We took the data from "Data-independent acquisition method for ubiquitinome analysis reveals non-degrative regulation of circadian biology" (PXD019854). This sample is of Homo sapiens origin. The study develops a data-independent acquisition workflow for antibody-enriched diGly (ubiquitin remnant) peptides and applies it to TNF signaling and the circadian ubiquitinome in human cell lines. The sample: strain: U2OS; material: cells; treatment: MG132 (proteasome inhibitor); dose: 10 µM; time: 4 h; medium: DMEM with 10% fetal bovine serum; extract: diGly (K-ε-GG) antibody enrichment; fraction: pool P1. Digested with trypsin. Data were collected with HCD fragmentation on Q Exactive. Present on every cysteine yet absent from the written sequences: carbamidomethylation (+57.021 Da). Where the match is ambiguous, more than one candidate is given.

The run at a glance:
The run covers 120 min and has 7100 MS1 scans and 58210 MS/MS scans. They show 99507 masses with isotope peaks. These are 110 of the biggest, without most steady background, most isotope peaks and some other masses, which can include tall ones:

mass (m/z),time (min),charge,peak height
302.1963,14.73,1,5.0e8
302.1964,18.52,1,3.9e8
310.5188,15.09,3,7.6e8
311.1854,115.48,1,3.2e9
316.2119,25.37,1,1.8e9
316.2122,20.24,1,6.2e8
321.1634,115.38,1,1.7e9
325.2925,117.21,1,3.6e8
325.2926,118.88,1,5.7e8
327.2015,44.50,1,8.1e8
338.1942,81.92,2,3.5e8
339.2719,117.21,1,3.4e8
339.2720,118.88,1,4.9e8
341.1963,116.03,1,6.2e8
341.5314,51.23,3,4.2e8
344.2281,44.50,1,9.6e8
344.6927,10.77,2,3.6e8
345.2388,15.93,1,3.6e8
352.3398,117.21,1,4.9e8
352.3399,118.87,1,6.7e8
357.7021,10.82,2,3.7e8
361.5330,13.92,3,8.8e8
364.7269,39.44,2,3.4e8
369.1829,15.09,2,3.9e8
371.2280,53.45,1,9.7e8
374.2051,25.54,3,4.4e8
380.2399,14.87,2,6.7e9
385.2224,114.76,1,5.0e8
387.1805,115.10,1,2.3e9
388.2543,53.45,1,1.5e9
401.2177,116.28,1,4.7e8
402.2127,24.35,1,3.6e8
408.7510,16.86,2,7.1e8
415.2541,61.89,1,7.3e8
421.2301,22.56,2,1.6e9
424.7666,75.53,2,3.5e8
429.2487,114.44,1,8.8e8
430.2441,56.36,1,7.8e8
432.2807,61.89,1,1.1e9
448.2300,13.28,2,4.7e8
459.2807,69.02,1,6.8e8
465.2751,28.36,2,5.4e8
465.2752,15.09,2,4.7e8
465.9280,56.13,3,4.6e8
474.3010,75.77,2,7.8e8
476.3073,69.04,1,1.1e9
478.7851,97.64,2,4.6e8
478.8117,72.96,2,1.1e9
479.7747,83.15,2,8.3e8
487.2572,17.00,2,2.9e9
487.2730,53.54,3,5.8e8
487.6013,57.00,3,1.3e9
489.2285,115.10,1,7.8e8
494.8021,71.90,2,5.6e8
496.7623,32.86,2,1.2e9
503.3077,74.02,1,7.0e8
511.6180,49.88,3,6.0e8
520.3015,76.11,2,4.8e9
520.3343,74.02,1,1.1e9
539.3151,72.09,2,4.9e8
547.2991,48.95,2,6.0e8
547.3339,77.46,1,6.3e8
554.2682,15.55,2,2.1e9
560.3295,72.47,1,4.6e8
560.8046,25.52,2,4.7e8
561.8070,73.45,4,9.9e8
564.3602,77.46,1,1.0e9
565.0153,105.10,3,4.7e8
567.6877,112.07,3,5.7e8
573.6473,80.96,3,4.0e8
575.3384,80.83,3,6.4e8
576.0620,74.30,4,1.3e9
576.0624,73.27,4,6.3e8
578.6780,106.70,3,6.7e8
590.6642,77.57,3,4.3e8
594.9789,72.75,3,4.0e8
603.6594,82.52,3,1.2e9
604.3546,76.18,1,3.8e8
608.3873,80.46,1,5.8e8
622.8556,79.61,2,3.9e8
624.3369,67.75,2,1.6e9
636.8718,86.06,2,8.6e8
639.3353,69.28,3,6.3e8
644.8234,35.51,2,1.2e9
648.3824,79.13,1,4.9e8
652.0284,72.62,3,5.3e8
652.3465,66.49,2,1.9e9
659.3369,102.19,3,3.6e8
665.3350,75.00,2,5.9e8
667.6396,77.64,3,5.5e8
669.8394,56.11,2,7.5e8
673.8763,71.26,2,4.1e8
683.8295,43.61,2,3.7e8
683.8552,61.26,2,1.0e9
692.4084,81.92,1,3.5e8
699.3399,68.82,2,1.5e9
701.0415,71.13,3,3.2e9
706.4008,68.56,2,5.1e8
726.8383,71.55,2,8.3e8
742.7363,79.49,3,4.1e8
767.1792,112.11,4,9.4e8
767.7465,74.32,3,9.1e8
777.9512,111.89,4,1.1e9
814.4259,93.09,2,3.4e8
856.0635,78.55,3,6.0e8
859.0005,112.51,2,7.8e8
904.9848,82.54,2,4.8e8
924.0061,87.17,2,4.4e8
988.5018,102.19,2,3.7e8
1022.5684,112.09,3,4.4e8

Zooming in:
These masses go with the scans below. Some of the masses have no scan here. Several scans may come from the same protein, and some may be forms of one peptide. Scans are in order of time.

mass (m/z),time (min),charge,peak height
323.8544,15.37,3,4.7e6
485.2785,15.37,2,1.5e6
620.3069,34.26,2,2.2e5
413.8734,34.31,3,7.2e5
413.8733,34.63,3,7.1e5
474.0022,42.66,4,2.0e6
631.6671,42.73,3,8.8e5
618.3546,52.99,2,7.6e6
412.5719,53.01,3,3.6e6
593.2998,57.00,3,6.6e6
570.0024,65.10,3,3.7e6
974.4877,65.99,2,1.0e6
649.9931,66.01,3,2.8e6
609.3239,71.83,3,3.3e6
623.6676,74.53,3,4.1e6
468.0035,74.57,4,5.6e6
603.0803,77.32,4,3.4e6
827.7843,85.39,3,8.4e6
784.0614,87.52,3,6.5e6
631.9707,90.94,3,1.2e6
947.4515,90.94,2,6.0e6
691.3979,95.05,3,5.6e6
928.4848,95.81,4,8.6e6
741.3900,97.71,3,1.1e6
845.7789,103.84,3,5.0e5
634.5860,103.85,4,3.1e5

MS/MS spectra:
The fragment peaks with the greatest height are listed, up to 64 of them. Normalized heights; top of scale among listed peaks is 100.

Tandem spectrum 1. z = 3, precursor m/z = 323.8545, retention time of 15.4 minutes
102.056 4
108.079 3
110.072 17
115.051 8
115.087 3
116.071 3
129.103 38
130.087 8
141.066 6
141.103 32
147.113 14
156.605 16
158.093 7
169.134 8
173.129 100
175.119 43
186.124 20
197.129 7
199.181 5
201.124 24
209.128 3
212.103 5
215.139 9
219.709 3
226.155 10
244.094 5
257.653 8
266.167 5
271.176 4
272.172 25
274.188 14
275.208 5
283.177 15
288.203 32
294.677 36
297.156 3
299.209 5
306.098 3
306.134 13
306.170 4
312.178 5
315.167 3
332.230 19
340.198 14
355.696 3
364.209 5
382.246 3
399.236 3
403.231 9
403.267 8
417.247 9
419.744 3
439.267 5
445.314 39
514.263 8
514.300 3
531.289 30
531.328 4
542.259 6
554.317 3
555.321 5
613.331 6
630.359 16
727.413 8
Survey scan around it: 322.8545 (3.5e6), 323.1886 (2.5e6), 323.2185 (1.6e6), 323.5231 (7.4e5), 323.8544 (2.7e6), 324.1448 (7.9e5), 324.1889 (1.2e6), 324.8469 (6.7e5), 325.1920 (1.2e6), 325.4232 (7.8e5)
Ion assignments: 175.119 [y1]; 288.203 [y2]; 417.247 [y3]; 209.128 [y3^2+]; 531.289 [y4]; 630.359 [y5]; 727.413 [y6]; 364.209 [y6^2+]; 340.198 [b2]; 439.267 [b3]; 158.093 [y1-17]; 271.176 [y2-17]; 399.236 [y3-18]; 514.263 [y4-17]; 613.331 [y5-17]; 355.696 [y6-17^2+]; 102.056 [immonium E]
Best hit: K(+114.04)PVNELR (0.99)

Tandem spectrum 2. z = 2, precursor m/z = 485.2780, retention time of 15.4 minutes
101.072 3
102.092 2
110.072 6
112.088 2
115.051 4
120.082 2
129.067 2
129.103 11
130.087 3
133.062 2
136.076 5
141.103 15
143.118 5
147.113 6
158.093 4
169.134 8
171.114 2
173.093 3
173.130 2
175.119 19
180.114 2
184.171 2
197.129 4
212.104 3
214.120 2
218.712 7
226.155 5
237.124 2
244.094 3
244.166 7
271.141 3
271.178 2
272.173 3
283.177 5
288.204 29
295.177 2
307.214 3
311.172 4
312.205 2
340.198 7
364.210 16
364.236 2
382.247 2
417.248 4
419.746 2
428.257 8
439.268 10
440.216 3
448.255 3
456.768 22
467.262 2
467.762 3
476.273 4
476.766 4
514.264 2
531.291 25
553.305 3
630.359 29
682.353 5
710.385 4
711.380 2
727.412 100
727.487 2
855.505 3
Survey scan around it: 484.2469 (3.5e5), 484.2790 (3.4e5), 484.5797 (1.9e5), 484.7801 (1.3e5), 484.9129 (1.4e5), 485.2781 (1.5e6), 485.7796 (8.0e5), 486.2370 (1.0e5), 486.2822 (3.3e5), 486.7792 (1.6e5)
The same neutral mass as scan 1, in a different charge state and at about the same time. The peaks in common include that scan's b3, y1, y2, y3, y4, y5, y6 and y6^2+.
Ion assignments: 175.119 [y1]; 288.204 [y2]; 417.248 [y3]; 531.291 [y4]; 630.359 [y5]; 727.412 [y6]; 364.210 [y6^2+]; 340.198 [b2]; 439.268 [b3]; 553.305 [b4]; 682.353 [b5]; 158.093 [y1-17]; 271.178 [y2-17]; 514.264 [y4-17]; 710.385 [y6-17]; 312.205 [a2]; 476.273 [parent-18^2+]; 476.766 [parent-17^2+]; 169.134 [int. PV-28]; 197.129 [int. PV]; 214.120 [int. VN]; 244.094 [int. NE]; 311.172 [int. PVN]; 440.216 [int. PVNE]; 112.088 [immonium R-17]
Best hit: K(+114.04)PVNELR (0.99)

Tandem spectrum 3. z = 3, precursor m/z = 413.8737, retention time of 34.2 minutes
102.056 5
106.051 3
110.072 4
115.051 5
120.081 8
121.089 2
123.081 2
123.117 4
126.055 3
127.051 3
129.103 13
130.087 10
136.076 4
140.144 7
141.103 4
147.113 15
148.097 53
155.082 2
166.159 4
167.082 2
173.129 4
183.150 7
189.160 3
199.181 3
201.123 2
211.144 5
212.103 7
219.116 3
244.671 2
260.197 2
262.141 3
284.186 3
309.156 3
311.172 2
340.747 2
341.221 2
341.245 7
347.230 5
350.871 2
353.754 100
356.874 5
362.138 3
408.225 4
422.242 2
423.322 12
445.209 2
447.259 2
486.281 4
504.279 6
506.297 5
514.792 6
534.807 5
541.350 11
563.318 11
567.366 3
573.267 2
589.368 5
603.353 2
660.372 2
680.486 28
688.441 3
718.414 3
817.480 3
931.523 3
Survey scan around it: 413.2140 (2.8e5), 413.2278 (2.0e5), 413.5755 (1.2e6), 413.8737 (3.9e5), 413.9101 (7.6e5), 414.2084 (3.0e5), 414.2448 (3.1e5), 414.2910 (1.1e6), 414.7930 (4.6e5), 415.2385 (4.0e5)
Ion assignments: 147.113 [y1]; 262.141 [y2]; 504.279 [y3]; 603.353 [y4]; 660.372 [y5]; 362.138 [b3]; 129.103 [y1-18]; 130.087 [y1-17]; 445.209 [b4-64]; 573.267 [b6-64]; 219.116 [a2]; 120.081 [immonium F]
Best hit: M(+15.99)VDFAGVK(+114.04)DK (0.90)

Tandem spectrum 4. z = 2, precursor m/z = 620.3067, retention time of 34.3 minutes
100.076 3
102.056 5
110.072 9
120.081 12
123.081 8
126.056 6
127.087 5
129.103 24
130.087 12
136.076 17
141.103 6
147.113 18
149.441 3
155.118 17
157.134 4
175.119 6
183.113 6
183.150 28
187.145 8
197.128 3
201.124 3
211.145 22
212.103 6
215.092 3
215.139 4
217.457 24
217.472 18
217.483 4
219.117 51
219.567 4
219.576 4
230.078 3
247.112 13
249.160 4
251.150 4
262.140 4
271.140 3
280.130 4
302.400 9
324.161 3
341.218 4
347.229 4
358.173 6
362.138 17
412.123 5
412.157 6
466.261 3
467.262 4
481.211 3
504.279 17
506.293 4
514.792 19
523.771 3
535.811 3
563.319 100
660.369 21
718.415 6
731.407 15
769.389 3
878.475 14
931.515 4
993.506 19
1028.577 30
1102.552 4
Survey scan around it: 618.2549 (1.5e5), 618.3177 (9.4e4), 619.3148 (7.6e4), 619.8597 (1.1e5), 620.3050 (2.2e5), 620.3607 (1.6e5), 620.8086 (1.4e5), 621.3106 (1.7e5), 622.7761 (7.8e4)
Same neutral mass as scan 3, in a different charge state and at about the same time. Recurring here: that scan's b3, y1, y2, y3 and y5.
Ion assignments: 147.113 [y1]; 262.140 [y2]; 504.279 [y3]; 660.369 [y5]; 731.407 [y6]; 878.475 [y7]; 993.506 [y8]; 247.112 [b2]; 362.138 [b3]; 129.103 [y1-18]; 130.087 [y1-17]; 183.113 [b2-64]; 219.117 [a2]; 120.081 [immonium F]
Best hit: M(+15.99)VDFAGVK(+114.04)DK (0.99)

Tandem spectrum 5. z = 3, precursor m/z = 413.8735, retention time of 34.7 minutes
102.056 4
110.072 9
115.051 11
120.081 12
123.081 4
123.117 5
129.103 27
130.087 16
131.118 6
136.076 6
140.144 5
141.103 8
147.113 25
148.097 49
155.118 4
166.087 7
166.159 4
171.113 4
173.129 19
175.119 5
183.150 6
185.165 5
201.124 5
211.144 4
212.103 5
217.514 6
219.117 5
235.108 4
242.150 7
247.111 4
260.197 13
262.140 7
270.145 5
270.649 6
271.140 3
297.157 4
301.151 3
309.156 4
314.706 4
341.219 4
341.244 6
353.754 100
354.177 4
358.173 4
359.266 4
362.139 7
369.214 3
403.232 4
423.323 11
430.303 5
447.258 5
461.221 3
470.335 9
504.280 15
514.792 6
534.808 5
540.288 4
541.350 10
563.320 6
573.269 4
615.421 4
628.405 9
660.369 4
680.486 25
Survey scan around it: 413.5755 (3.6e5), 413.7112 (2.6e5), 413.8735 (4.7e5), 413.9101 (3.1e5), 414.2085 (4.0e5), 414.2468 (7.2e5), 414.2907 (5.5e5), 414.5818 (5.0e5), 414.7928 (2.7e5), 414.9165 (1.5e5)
Same neutral mass as scan 4, in a different charge state and at about the same time. The peaks in common include that scan's b2, b3, y1, y2, y3 and y5.
Ion assignments: 147.113 [y1]; 262.140 [y2]; 504.280 [y3]; 660.369 [y5]; 247.111 [b2]; 362.139 [b3]; 129.103 [y1-18]; 130.087 [y1-17]; 573.269 [b6-64]; 219.117 [a2]; 120.081 [immonium F]
Best hit: M(+15.99)VDFAGVK(+114.04)DK (0.99)

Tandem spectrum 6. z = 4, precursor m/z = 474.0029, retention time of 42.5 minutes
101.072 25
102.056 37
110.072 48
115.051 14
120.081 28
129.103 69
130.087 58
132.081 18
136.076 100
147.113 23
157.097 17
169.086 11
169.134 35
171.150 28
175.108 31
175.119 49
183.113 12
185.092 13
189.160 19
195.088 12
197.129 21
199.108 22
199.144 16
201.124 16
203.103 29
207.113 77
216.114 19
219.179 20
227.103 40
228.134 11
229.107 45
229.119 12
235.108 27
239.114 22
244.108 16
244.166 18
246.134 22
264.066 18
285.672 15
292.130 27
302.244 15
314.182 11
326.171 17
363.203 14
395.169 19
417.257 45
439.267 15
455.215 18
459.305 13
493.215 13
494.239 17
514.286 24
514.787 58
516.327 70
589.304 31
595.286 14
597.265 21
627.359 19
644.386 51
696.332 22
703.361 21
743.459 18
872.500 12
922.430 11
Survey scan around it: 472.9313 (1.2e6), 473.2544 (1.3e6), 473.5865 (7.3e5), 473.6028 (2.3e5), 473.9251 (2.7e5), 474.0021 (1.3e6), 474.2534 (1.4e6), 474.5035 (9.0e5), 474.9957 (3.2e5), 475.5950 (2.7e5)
Ion assignments: 175.119 [y1]; 417.257 [y2]; 516.327 [y3]; 644.386 [y4]; 743.459 [y5]; 872.500 [y6]; 203.103 [b2]; 597.265 [b5]; 696.332 [b6]; 922.430 [b8]; 627.359 [y4-17]; 314.182 [y4-17^2+]; 185.092 [b2-18]; 175.108 [a2]; 326.171 [int. VPE]; 395.169 [int. EQH]; 455.215 [int. PEVE]; 494.239 [int. EQHV]; 101.072 [immonium Q]; 102.056 [immonium E]; 110.072 [immonium H]
Best hit: TTEQHVPEVEVQVK(+114.04)R (0.99)

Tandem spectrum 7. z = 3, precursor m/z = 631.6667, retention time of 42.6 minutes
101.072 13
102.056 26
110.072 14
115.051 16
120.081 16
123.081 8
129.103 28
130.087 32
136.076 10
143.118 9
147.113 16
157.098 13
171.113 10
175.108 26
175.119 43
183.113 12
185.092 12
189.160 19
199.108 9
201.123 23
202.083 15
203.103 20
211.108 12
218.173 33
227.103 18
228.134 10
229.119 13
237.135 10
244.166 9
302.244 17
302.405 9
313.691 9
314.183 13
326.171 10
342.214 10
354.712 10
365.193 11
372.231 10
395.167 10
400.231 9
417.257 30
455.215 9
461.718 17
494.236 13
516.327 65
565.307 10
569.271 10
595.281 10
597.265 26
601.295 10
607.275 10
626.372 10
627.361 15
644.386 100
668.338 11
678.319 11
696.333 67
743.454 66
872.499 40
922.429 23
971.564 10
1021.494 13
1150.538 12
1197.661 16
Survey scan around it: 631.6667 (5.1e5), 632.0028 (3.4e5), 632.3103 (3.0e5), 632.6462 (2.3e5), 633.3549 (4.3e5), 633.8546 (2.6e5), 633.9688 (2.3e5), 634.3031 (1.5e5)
Same neutral mass as scan 6, in a different charge state and at about the same time. The peaks in common include scan 6's b6, b8, y1, y2, y3, y4, y5 and y6.
Ion assignments: 175.119 [y1]; 417.257 [y2]; 516.327 [y3]; 644.386 [y4]; 743.454 [y5]; 372.231 [y5^2+]; 872.499 [y6]; 971.564 [y7]; 1197.661 [y9]; 203.103 [b2]; 597.265 [b5]; 696.333 [b6]; 922.429 [b8]; 461.718 [b8^2+]; 1021.494 [b9]; 1150.538 [b10]; 400.231 [y2-17]; 626.372 [y4-18]; 627.361 [y4-17]; 314.183 [y4-17^2+]; 185.092 [b2-18]; 678.319 [b6-18]; 175.108 [a2]; 569.271 [a5]; 668.338 [a6]; 199.108 [int. PE-28]; 201.123 [int. EV-28]; 211.108 [int. EV-18]; 227.103 [int. PE]; 228.134 [int. VQ]; 229.119 [int. EV]; 237.135 [int. HV]; 326.171 [int. VPE]; 342.214 [int. VK(+114.04)]; 365.193 [int. QHV]; 395.167 [int. EQH]; 455.215 [int. PEVE]; 494.236 [int. EQHV]; 101.072 [immonium Q]; 102.056 [immonium E]; 110.072 [immonium H]
Best hit: TTEQHVPEVEVQVK(+114.04)R (0.99)

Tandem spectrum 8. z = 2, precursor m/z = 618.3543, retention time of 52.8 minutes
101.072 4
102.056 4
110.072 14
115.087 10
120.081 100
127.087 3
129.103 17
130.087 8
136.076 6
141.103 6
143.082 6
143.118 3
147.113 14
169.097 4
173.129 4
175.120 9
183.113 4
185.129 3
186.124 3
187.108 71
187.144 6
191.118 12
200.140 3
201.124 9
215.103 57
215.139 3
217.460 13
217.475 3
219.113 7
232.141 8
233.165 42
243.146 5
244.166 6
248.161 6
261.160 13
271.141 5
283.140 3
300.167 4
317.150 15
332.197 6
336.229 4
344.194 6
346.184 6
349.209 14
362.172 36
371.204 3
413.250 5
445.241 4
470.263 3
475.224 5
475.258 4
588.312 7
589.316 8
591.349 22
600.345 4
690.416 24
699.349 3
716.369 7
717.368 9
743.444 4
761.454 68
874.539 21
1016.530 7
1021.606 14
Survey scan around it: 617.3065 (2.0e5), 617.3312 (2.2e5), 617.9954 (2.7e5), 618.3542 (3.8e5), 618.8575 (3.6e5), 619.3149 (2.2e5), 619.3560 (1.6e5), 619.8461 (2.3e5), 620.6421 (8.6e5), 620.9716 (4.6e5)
Ion assignments: 147.113 [y1]; 248.161 [y2]; 349.209 [y3]; 591.349 [y4]; 690.416 [y5]; 761.454 [y6]; 874.539 [y7]; 1021.606 [y8]; 215.103 [b2]; 362.172 [b3]; 475.258 [b4]; 129.103 [y1-18]; 130.087 [y1-17]; 743.444 [y6-18]; 187.108 [a2]; 185.129 [int. IA]; 233.165 [int. FI-28]; 261.160 [int. FI]; 332.197 [int. FIA]; 344.194 [int. K(+114.04)T]; 413.250 [int. AVK(+114.04)]; 445.241 [int. K(+114.04)TT]; 120.081 [immonium F]
Best hit: DVFIAVK(+114.04)TTK (0.99)

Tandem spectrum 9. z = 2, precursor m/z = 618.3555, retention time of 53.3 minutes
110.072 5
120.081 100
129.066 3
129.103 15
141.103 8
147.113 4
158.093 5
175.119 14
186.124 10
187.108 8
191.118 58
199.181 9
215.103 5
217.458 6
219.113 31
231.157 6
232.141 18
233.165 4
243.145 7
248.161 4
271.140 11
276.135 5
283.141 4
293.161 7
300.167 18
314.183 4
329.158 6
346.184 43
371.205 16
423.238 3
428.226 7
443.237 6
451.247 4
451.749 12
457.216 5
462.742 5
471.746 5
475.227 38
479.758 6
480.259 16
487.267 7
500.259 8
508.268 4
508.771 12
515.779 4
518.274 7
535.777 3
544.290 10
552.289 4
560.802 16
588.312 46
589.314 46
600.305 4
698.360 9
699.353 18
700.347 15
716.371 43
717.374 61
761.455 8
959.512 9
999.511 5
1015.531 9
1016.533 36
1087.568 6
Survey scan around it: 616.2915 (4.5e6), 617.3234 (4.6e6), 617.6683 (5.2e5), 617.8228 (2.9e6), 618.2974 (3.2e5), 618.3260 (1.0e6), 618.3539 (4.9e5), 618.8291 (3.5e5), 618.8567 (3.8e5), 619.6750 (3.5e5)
Same precursor as scan 8. Recurring here: scan 8's b2, y1, y2 and y6.
Ion assignments: 147.113 [y1]; 248.161 [y2]; 761.455 [y6]; 215.103 [b2]; 129.103 [y1-18]; 187.108 [a2]; 120.081 [immonium F]
Best hit: DVFIAVK(+114.04)TTK (0.90)

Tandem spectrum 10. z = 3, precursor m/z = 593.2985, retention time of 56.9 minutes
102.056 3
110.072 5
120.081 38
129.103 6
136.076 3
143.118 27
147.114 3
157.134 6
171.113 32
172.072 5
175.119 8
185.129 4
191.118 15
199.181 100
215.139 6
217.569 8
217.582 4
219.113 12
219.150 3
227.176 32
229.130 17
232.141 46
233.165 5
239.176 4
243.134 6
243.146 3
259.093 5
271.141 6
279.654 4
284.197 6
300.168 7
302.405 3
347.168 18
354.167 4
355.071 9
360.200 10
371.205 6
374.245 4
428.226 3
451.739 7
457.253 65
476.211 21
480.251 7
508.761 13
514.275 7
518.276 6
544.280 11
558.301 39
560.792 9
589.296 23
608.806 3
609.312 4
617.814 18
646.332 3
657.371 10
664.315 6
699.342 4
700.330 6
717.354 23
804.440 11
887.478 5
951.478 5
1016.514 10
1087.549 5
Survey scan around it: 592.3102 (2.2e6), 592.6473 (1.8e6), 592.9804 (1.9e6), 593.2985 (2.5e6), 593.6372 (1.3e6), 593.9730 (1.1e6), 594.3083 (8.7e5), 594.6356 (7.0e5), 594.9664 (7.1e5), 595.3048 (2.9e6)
Ion assignments: 175.119 [y1]; 232.141 [y2]; 360.200 [y4]; 457.253 [y5]; 229.130 [y5^2+]; 558.301 [y6]; 279.654 [y6^2+]; 657.371 [y7]; 804.440 [y8]; 951.478 [y9]; 171.113 [b2]; 284.197 [b3]; 271.141 [y6-17^2+]; 887.478 [y9-64]; 143.118 [a2]; 157.134 [int. AL-28]; 185.129 [int. AL]; 215.139 [int. LE-28]; 243.134 [int. LE]; 300.168 [int. GK(+114.04)]; 102.056 [immonium E]; 120.081 [immonium F]
Best hit: VALEDGK(+114.04)M(+15.99)FVTPGAGR (0.90)

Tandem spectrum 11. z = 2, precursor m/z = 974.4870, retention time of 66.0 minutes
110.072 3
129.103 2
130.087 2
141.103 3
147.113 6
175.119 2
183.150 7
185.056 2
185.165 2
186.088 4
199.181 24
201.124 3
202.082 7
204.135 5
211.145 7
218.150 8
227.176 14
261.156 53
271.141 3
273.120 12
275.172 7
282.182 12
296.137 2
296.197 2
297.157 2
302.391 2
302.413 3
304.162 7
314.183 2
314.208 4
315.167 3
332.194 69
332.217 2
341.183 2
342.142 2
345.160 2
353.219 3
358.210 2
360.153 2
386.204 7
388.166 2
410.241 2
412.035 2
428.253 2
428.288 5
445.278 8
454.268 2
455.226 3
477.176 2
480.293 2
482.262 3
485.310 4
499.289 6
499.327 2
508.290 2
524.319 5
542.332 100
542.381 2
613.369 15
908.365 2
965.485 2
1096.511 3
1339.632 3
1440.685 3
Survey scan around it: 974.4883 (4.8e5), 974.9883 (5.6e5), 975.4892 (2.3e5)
Ion assignments: 175.119 [y1]; 304.162 [y2]; 1096.511 [y8]; 1339.632 [y11]; 1440.685 [y12]; 314.208 [b3]; 508.290 [b5]; 296.197 [b3-18]; 353.219 [b4-18]; 185.165 [a2]; 480.293 [a5]; 965.485 [parent-18^2+]; 110.072 [immonium H]
Best hit: VLTGHTGSVLCLQYDER (0.90)

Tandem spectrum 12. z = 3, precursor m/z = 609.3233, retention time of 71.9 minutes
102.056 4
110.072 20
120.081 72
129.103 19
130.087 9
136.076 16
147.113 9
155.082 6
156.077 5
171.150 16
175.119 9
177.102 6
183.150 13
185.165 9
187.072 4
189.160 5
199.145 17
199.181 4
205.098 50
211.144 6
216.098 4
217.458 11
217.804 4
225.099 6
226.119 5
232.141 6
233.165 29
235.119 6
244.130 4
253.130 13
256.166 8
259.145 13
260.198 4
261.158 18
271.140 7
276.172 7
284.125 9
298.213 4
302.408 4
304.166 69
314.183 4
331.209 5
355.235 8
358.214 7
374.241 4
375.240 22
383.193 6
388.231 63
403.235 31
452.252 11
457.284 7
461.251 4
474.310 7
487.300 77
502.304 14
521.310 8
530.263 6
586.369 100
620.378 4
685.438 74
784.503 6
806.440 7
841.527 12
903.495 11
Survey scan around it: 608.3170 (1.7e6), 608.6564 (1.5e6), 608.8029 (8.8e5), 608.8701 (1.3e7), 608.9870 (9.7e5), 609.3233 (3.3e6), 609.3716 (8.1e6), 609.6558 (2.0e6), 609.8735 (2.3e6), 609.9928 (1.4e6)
Ion assignments: 147.113 [y1]; 374.241 [y3]; 521.310 [y4]; 620.378 [y5]; 806.440 [y7]; 903.495 [y8]; 452.252 [y8^2+]; 261.158 [b2]; 129.103 [y1-18]; 130.087 [y1-17]; 244.130 [y2-17]; 530.263 [b9-18^2+]; 233.165 [a2]; 284.125 [int. GEP]; 383.193 [int. PGEV]; 461.251 [int. FAK(+114.04)]; 102.056 [immonium E]; 120.081 [immonium F]; 136.076 [immonium Y]
Best hit: LFAK(+114.04)YGEPGEVFINK (0.99)

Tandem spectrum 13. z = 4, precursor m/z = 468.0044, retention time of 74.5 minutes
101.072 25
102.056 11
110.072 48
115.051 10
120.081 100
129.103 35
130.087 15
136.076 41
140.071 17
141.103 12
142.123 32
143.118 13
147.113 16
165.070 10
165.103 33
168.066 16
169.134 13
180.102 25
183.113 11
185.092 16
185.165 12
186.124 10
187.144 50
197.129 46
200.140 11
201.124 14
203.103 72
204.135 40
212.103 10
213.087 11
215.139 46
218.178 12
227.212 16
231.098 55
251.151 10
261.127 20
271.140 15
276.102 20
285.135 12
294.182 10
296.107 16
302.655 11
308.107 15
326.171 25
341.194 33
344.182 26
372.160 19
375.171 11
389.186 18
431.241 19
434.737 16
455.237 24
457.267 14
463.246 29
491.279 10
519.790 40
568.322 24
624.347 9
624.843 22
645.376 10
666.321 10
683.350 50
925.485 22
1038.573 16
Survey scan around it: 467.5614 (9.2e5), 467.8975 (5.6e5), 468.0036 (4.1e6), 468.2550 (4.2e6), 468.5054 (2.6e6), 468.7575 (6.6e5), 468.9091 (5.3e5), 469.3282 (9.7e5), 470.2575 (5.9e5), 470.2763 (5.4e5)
Ion assignments: 147.113 [y1]; 204.135 [y2]; 341.194 [y3]; 455.237 [y4]; 568.322 [y5]; 683.350 [y6]; 925.485 [y7]; 463.246 [y7^2+]; 1038.573 [y8]; 519.790 [y8^2+]; 215.139 [b2]; 344.182 [b3]; 457.267 [b4]; 129.103 [y1-18]; 130.087 [y1-17]; 186.124 [y2-18]; 666.321 [y6-17]; 624.347 [y10-18^2+]; 624.843 [y10-17^2+]; 197.129 [b2-18]; 326.171 [b3-18]; 187.144 [a2]; 203.103 [int. TE-28]; 213.087 [int. TE-18]; 231.098 [int. TE]; 261.127 [int. LM(+15.99)]; 276.102 [int. M(+15.99)Q]; 375.171 [int. M(+15.99)QV]; 389.186 [int. LM(+15.99)Q]; 101.072 [immonium Q]; 102.056 [immonium E]; 110.072 [immonium H]
Best hit: ITELM(+15.99)QVLK(+114.04)DLNHGK (0.99)

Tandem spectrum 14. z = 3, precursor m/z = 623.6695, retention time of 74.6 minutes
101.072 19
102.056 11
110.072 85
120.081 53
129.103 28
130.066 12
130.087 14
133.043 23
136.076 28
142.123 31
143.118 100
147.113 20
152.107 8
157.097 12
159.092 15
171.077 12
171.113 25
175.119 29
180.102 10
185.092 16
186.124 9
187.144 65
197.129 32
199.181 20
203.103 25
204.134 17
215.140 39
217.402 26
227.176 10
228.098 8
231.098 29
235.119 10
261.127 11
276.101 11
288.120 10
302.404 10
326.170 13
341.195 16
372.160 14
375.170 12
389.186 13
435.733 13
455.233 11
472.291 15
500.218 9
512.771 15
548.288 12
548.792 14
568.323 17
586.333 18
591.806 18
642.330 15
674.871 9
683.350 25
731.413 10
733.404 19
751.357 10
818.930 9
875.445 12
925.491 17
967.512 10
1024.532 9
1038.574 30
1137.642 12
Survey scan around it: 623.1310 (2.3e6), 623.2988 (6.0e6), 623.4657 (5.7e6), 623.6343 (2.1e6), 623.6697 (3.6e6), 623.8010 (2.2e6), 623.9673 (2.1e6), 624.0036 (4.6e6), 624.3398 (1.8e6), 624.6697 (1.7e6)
Same neutral mass as scan 13, at another charge and at about the same time. Recurring here: scan 13's y1, y2, y3, y4, y5, y6, y7 and y8.
Ion assignments: 147.113 [y1]; 204.134 [y2]; 341.195 [y3]; 455.233 [y4]; 568.323 [y5]; 683.350 [y6]; 925.491 [y7]; 1038.574 [y8]; 1137.642 [y9]; 215.140 [b2]; 129.103 [y1-18]; 130.087 [y1-17]; 186.124 [y2-18]; 818.930 [y13-18^2+]; 197.129 [b2-18]; 326.170 [b3-18]; 187.144 [a2]; 375.170 [int. M(+15.99)QV]; 389.186 [int. LM(+15.99)Q]; 101.072 [immonium Q]; 102.056 [immonium E]; 110.072 [immonium H]
Best hit: ITELM(+15.99)QVLK(+114.04)DLNHGK (0.99)

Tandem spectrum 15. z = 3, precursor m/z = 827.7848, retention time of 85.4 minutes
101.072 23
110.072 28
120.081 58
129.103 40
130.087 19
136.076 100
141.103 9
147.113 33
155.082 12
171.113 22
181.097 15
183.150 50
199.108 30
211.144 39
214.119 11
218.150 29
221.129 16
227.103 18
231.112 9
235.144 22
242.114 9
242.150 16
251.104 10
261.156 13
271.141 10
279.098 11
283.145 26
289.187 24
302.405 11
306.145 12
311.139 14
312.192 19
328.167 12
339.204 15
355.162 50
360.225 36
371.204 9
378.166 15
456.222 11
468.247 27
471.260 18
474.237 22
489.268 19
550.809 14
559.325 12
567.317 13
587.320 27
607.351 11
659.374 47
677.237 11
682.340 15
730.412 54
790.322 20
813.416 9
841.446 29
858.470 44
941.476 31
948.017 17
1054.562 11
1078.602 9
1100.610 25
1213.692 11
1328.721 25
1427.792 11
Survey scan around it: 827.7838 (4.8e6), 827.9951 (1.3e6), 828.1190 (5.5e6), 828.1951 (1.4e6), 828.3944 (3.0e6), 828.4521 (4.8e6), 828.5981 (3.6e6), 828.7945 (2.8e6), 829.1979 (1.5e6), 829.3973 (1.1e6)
Ion assignments: 147.113 [y1]; 218.150 [y2]; 289.187 [y3]; 360.225 [y4]; 489.268 [y5]; 659.374 [y7]; 730.412 [y8]; 858.470 [y9]; 1100.610 [y10]; 550.809 [y10^2+]; 1213.692 [y11]; 607.351 [y11^2+]; 1328.721 [y12]; 1427.792 [y13]; 948.017 [y17^2+]; 211.144 [b2]; 312.192 [b3]; 587.320 [b6]; 813.416 [b8]; 941.476 [b9]; 1054.562 [b10]; 129.103 [y1-18]; 130.087 [y1-17]; 471.260 [y5-18]; 841.446 [y9-17]; 183.150 [a2]; 559.325 [a6]; 171.113 [int. GL]; 181.097 [int. PT-18]; 199.108 [int. PT]; 214.119 [int. AAA]; 227.103 [int. PE]; 242.150 [int. QL]; 306.145 [int. TFG]; 355.162 [int. PEQ]; 371.204 [int. K(+114.04)Q]; 468.247 [int. PEQL]; 474.237 [int. PTFGA]; 567.317 [int. PEQLV]; 682.340 [int. PEQLVD]; 101.072 [immonium Q]; 120.081 [immonium F]
Best hit: LPTFGAPEQLVDLK(+114.04)QAGLEAAAK (0.99)

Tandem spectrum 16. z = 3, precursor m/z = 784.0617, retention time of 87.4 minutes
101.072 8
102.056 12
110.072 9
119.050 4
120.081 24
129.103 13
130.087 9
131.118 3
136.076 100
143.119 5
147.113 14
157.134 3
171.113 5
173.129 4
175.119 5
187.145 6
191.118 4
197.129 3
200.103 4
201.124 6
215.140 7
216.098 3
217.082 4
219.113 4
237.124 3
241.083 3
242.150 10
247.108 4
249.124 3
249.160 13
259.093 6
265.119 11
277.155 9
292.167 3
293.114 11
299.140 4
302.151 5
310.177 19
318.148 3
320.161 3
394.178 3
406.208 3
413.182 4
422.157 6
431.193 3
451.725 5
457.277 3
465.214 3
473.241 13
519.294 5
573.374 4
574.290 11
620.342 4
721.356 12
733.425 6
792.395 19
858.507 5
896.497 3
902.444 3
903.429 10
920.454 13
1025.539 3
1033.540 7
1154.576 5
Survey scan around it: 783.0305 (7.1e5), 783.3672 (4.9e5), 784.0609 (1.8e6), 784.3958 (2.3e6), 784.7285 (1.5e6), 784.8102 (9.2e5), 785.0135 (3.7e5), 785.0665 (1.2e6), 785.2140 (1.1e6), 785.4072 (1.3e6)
Ion assignments: 147.113 [y1]; 310.177 [y2]; 473.241 [y3]; 237.124 [y3^2+]; 574.290 [y4]; 721.356 [y5]; 792.395 [y6]; 920.454 [y7]; 1033.540 [y8]; 215.140 [b2]; 457.277 [b3]; 620.342 [b4]; 733.425 [b5]; 896.497 [b6]; 1025.539 [b7]; 1154.576 [b8]; 129.103 [y1-18]; 130.087 [y1-17]; 292.167 [y2-18]; 902.444 [y7-18]; 903.429 [y7-17]; 451.725 [y7-18^2+]; 197.129 [b2-18]; 187.145 [a2]; 191.118 [int. AF-28]; 200.103 [int. QA]; 219.113 [int. AF]; 241.083 [int. EE-18]; 242.150 [int. LQ]; 247.108 [int. TY-18]; 249.124 [int. FT]; 249.160 [int. YL-28]; 259.093 [int. EE]; 265.119 [int. TY]; 277.155 [int. YL]; 293.114 [int. YE]; 302.151 [int. AFT-18]; 320.161 [int. AFT]; 406.208 [int. K(+114.04)Y]; 422.157 [int. YEE]; 519.294 [int. K(+114.04)YL]; 101.072 [immonium Q]; 102.056 [immonium E]; 120.081 [immonium F]; 136.076 [immonium Y]
Best hit: LTK(+114.04)YLYEEYLQAFTYYK (0.99)

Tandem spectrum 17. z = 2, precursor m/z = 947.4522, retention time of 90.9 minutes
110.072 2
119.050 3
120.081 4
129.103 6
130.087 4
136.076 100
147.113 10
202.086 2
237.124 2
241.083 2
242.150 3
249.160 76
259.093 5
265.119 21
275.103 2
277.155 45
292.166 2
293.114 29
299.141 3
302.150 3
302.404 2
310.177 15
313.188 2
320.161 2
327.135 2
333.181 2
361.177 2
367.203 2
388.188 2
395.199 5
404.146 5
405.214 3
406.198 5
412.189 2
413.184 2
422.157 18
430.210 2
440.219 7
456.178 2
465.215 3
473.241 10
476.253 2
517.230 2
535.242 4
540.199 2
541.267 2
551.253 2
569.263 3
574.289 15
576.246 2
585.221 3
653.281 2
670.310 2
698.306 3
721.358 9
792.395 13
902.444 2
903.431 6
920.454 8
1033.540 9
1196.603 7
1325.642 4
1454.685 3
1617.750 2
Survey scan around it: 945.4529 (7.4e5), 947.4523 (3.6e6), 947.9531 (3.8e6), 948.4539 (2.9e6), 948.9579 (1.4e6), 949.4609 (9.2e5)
Compared with scan 16, this peptide measures about 456.27 Da lighter. Recurring here: scan 16's y1, y2, y3, y4, y5, y6, y7 and y8. Moved by the same mass: that scan's b5 to 277.155 (b2 here), b6 to 440.219 (b3 here), b7 to 569.263 (b4 here), b8 to 698.306 (b5 here).
Ion assignments: 147.113 [y1]; 310.177 [y2]; 473.241 [y3]; 574.289 [y4]; 721.358 [y5]; 792.395 [y6]; 920.454 [y7]; 1033.540 [y8]; 1196.603 [y9]; 1325.642 [y10]; 1454.685 [y11]; 1617.750 [y12]; 277.155 [b2]; 440.219 [b3]; 569.263 [b4]; 698.306 [b5]; 129.103 [y1-18]; 130.087 [y1-17]; 292.166 [y2-18]; 902.444 [y7-18]; 903.431 [y7-17]; 551.253 [b4-18]; 249.160 [a2]; 541.267 [a4]; 670.310 [a5]; 237.124 [int. TY-28]; 241.083 [int. EE-18]; 242.150 [int. LQ]; 259.093 [int. EE]; 265.119 [int. TY]; 275.103 [int. YE-18]; 293.114 [int. YE]; 299.141 [int. YY-28]; 302.150 [int. AFT-18]; 313.188 [int. LQA]; 320.161 [int. AFT]; 327.135 [int. YY]; 388.188 [int. LYE-18]; 404.146 [int. YEE-18]; 405.214 [int. YLQ]; 406.198 [int. LYE]; 412.189 [int. FTY]; 422.157 [int. YEE]; 476.253 [int. YLQA]; 535.242 [int. LYEE]; 585.221 [int. YEEY]; 120.081 [immonium F]; 136.076 [immonium Y]
Best hit: YLYEEYLQAFTYYK (0.99)

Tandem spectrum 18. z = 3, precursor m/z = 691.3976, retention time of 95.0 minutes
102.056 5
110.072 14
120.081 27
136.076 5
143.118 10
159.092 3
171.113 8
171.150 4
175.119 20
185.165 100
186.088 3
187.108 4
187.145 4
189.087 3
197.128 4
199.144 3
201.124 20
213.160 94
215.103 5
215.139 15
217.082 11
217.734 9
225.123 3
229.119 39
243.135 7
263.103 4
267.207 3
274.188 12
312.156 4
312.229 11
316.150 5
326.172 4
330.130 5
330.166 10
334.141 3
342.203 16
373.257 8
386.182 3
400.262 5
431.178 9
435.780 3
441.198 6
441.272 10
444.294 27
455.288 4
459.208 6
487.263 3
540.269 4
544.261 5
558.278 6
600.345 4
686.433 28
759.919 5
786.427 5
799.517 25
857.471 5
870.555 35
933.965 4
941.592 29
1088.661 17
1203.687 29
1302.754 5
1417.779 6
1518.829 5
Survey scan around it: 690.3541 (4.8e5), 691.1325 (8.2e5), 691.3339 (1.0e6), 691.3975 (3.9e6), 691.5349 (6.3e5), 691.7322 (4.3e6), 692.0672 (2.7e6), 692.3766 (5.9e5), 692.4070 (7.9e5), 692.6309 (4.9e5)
Ion assignments: 175.119 [y1]; 274.188 [y2]; 373.257 [y3]; 444.294 [y4]; 686.433 [y5]; 799.517 [y6]; 400.262 [y6^2+]; 870.555 [y7]; 435.780 [y7^2+]; 941.592 [y8]; 1088.661 [y9]; 1203.687 [y10]; 1302.754 [y11]; 1417.779 [y12]; 1518.829 [y13]; 759.919 [y13^2+]; 213.160 [b2]; 312.229 [b3]; 441.272 [b4]; 185.165 [a2]; 143.118 [int. AV-28]; 171.113 [int. AV]; 171.150 [int. VV-28]; 187.108 [int. DV-28]; 187.145 [int. IT-28]; 189.087 [int. TD-28]; 197.128 [int. IT-18]; 199.144 [int. VV]; 201.124 [int. VE-28]; 215.103 [int. DV]; 215.139 [int. IT]; 217.082 [int. TD]; 225.123 [int. EI-18]; 229.119 [int. VE]; 243.135 [int. EI]; 263.103 [int. DF]; 312.156 [int. ITD-18]; 316.150 [int. TDV]; 330.130 [int. DVD]; 330.166 [int. ITD]; 334.141 [int. DFA]; 342.203 [int. LVE]; 431.178 [int. TDVD]; 455.288 [int. LVEI]; 459.208 [int. EITD]; 102.056 [immonium E]; 120.081 [immonium F]
Best hit: VLVEITDVDFAALK(+114.04)AVVR (0.99)
Another precursor seems to contribute: ANEFHDVNCEVVAVSVDSHFSHLAWINTPR, 5+, precursor 690.93. Ions: 186.088 [b2]; 487.263 [y4]; 600.345 [y5]; 786.427 [y6]; 857.471 [y7]

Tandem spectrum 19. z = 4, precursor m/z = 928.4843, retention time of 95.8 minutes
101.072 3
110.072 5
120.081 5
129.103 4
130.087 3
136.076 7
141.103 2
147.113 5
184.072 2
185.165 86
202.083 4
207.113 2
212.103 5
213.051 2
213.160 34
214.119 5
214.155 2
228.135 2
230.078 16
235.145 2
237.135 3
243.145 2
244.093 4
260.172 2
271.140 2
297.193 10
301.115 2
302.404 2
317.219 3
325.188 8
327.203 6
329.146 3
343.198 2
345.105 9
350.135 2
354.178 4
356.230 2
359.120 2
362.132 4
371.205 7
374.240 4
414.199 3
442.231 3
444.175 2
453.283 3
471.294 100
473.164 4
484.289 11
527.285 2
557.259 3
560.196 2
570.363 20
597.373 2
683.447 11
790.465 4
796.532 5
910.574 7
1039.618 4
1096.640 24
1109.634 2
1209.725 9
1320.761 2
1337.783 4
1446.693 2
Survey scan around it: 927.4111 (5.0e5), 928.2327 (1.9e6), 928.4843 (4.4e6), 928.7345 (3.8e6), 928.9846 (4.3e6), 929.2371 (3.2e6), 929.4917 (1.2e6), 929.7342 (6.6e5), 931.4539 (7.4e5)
Ion assignments: 147.113 [y1]; 317.219 [y3]; 374.240 [y4]; 471.294 [y5]; 570.363 [y6]; 683.447 [y7]; 796.532 [y8]; 910.574 [y9]; 1039.618 [y10]; 1096.640 [y11]; 1209.725 [y12]; 1337.783 [y13]; 790.465 [y14^2+]; 213.160 [b2]; 327.203 [b3]; 442.231 [b4]; 557.259 [b5]; 129.103 [y1-18]; 130.087 [y1-17]; 356.230 [y4-18]; 1320.761 [y13-17]; 185.165 [a2]; 202.083 [int. ND-28]; 212.103 [int. PGG]; 214.119 [int. VN]; 228.135 [int. NL]; 230.078 [int. ND]; 237.135 [int. VH]; 244.093 [int. DQ]; 301.115 [int. GEN]; 325.188 [int. PGGI]; 329.146 [int. VND]; 345.105 [int. NDD]; 350.135 [int. YAD]; 359.120 [int. DDQ]; 371.205 [int. K(+114.04)Q]; 414.199 [int. IGEN]; 444.175 [int. VNDD]; 473.164 [int. NDDQ]; 484.289 [int. IK(+114.04)Q]; 597.373 [int. LIK(+114.04)Q]; 101.072 [immonium Q]; 110.072 [immonium H]; 120.081 [immonium F]; 136.076 [immonium Y]
Best hit: IVNDDQSFYADVHVEDGLIK(+114.04)QIGENLIVPGGIK at M+1 (0.98)

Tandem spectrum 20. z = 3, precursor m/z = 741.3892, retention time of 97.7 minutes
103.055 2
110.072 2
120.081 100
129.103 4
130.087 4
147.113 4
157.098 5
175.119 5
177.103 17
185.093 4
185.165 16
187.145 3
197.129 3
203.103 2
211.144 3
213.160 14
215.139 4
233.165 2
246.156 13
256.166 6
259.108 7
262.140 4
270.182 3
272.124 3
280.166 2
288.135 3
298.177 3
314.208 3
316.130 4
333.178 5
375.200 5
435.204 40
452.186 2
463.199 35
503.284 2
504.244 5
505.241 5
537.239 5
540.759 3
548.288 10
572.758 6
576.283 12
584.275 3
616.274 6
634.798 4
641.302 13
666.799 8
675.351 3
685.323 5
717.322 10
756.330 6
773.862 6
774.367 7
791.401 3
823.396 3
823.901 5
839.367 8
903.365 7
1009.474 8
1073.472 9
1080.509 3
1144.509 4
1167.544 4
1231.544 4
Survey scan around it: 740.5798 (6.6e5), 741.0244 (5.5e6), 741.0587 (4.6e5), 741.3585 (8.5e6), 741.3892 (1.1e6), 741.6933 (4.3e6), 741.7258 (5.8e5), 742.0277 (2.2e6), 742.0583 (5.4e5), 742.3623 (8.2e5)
Ion assignments: 147.113 [y1]; 262.140 [y2]; 333.178 [y3]; 503.284 [y5]; 157.098 [b2]; 256.166 [b3]; 130.087 [y1-17]; 129.103 [a2]; 270.182 [int. GVL]; 110.072 [immonium H]; 120.081 [immonium F]
Best hit: VGVLLNCDHGFVIFFAVADK at M+1 (0.60)

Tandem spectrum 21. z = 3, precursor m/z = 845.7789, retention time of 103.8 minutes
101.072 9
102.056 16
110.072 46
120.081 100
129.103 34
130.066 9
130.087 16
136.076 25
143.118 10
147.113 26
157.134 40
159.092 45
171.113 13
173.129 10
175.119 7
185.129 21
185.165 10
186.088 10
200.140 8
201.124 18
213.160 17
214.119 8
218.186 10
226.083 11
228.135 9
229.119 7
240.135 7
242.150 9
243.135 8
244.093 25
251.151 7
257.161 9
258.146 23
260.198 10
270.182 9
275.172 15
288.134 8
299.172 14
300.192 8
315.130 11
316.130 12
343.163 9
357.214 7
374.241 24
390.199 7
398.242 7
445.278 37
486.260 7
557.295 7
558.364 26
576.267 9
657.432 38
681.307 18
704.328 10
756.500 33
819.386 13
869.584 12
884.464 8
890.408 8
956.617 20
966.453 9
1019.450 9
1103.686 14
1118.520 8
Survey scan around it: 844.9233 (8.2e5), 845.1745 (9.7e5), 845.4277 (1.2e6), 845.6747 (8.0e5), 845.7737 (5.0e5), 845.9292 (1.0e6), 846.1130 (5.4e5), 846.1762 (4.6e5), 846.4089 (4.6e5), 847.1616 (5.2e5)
Ion assignments: 147.113 [y1]; 260.198 [y2]; 374.241 [y3]; 445.278 [y4]; 558.364 [y5]; 657.432 [y6]; 756.500 [y7]; 869.584 [y8]; 956.617 [y9]; 1103.686 [y10]; 258.146 [b2]; 486.260 [b4]; 557.295 [b5]; 704.328 [b6]; 890.408 [b7]; 1019.450 [b8]; 1118.520 [b9]; 681.307 [b11^2+]; 129.103 [y1-18]; 130.087 [y1-17]; 357.214 [y3-17]; 240.135 [b2-18]; 157.134 [int. IA-28]; 173.129 [int. SL-28]; 185.129 [int. IA]; 185.165 [int. LV-28]; 186.088 [int. AN]; 200.140 [int. NI-28]; 201.124 [int. SL]; 213.160 [int. LV]; 214.119 [int. VN]; 226.083 [int. NE-18]; 228.135 [int. NI]; 229.119 [int. DI]; 244.093 [int. NE]; 288.134 [int. WE-28]; 299.172 [int. LAN]; 300.192 [int. SLV]; 315.130 [int. NEA]; 316.130 [int. WE]; 343.163 [int. EVN]; 398.242 [int. VLAN]; 102.056 [immonium E]; 120.081 [immonium F]; 159.092 [immonium W]
Best hit: KEDIAM(+15.99)WEVNEAFSLVVLANIK (0.99)

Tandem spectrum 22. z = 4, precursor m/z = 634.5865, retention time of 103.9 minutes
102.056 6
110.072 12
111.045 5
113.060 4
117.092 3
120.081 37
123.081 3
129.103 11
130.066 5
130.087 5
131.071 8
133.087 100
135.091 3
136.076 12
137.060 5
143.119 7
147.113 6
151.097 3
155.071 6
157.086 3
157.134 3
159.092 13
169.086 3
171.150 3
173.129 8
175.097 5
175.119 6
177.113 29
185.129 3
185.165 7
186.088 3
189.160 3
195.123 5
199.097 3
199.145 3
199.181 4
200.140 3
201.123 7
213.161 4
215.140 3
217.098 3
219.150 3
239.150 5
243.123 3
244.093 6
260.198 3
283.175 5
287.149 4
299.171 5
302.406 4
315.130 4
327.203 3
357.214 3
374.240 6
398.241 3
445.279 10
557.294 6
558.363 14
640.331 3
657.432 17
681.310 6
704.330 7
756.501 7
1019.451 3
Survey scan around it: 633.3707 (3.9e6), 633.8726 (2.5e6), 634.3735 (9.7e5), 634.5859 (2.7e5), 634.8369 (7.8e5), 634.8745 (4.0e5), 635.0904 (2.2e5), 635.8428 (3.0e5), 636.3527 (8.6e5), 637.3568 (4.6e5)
Same neutral mass as scan 21, at another charge and at about the same time. Shared peaks include scan 21's b11^2+, y1, y2, y3, y4, y5, y6 and y7.
Ion assignments: 147.113 [y1]; 260.198 [y2]; 374.240 [y3]; 445.279 [y4]; 558.363 [y5]; 657.432 [y6]; 756.501 [y7]; 557.294 [b5]; 704.330 [b6]; 1019.451 [b8]; 681.310 [b11^2+]; 129.103 [y1-18]; 130.087 [y1-17]; 357.214 [y3-17]; 640.331 [b6-64]; 299.171 [int. LAN]; 315.130 [int. NEA]; 398.241 [int. VLAN]; 102.056 [immonium E]; 120.081 [immonium F]; 159.092 [immonium W]
Best hit: KEDIAM(+15.99)WEVNEAFSLVVLANIK (0.99)

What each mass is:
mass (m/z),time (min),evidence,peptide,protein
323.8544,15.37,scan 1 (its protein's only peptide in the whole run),K(+114.04)PVNELR,TGFBRAP1 (rests on one peptide)
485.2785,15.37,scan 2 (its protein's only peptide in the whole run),K(+114.04)PVNELR,TGFBRAP1 (rests on one peptide)
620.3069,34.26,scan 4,M(+15.99)VDFAGVK(+114.04)DK,COMT
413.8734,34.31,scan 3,M(+15.99)VDFAGVK(+114.04)DK,COMT
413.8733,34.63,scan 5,M(+15.99)VDFAGVK(+114.04)DK,COMT
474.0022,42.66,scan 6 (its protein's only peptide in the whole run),TTEQHVPEVEVQVK(+114.04)R,SNURF (rests on one peptide)
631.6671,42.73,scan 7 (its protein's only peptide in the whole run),TTEQHVPEVEVQVK(+114.04)R,SNURF (rests on one peptide)
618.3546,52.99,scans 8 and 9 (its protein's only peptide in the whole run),DVFIAVK(+114.04)TTK,LFNG (rests on one peptide)
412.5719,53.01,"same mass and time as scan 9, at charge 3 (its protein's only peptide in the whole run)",DVFIAVK(+114.04)TTK,LFNG (rests on one peptide)
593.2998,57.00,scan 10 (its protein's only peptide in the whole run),VALEDGK(+114.04)M(+15.99)FVTPGAGR,DPYSL4 (rests on one peptide)
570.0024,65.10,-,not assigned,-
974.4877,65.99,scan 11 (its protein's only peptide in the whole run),VLTGHTGSVLCLQYDER,FBXW11 (rests on one peptide)
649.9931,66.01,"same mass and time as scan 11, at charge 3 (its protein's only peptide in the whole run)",VLTGHTGSVLCLQYDER,FBXW11 (rests on one peptide)
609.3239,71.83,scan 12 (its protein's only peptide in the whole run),LFAK(+114.04)YGEPGEVFINK,SFPQ (rests on one peptide)
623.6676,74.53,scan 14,ITELM(+15.99)QVLK(+114.04)DLNHGK,ABCD3
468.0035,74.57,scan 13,ITELM(+15.99)QVLK(+114.04)DLNHGK,ABCD3
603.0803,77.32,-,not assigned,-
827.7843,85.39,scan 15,LPTFGAPEQLVDLK(+114.04)QAGLEAAAK,TRIM25
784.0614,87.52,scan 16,LTK(+114.04)YLYEEYLQAFTYYK,ABCD3
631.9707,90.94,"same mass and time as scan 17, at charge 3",YLYEEYLQAFTYYK,ABCD3
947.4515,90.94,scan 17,YLYEEYLQAFTYYK,ABCD3
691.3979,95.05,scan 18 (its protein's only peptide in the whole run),VLVEITDVDFAALK(+114.04)AVVR,SHCBP1 (rests on one peptide)
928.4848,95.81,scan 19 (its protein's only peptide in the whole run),IVNDDQSFYADVHVEDGLIK(+114.04)QIGENLIVPGGIK at M+1,DPYSL4 (rests on one peptide)
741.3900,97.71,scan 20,VGVLLNCDHGFVIFFAVADK at M+1 (uncertain),"TRIM25, if the peptide is right"
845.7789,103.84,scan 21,KEDIAM(+15.99)WEVNEAFSLVVLANIK,ACAT1
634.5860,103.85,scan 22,KEDIAM(+15.99)WEVNEAFSLVVLANIK,ACAT1

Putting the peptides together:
- Scans 10 and 19: 2 peptides of Dihydropyrimidinase-related protein 4 (DPYSL4, O14531). These scans cover residues 24-56 and 452-467 of its 572 residues.
- Scans 13, 14, 16 and 17: 3 peptides of ATP-binding cassette sub-family D member 3 (ABCD3, P28288). These scans cover residues 158-174 and 391-405 of its 659 residues.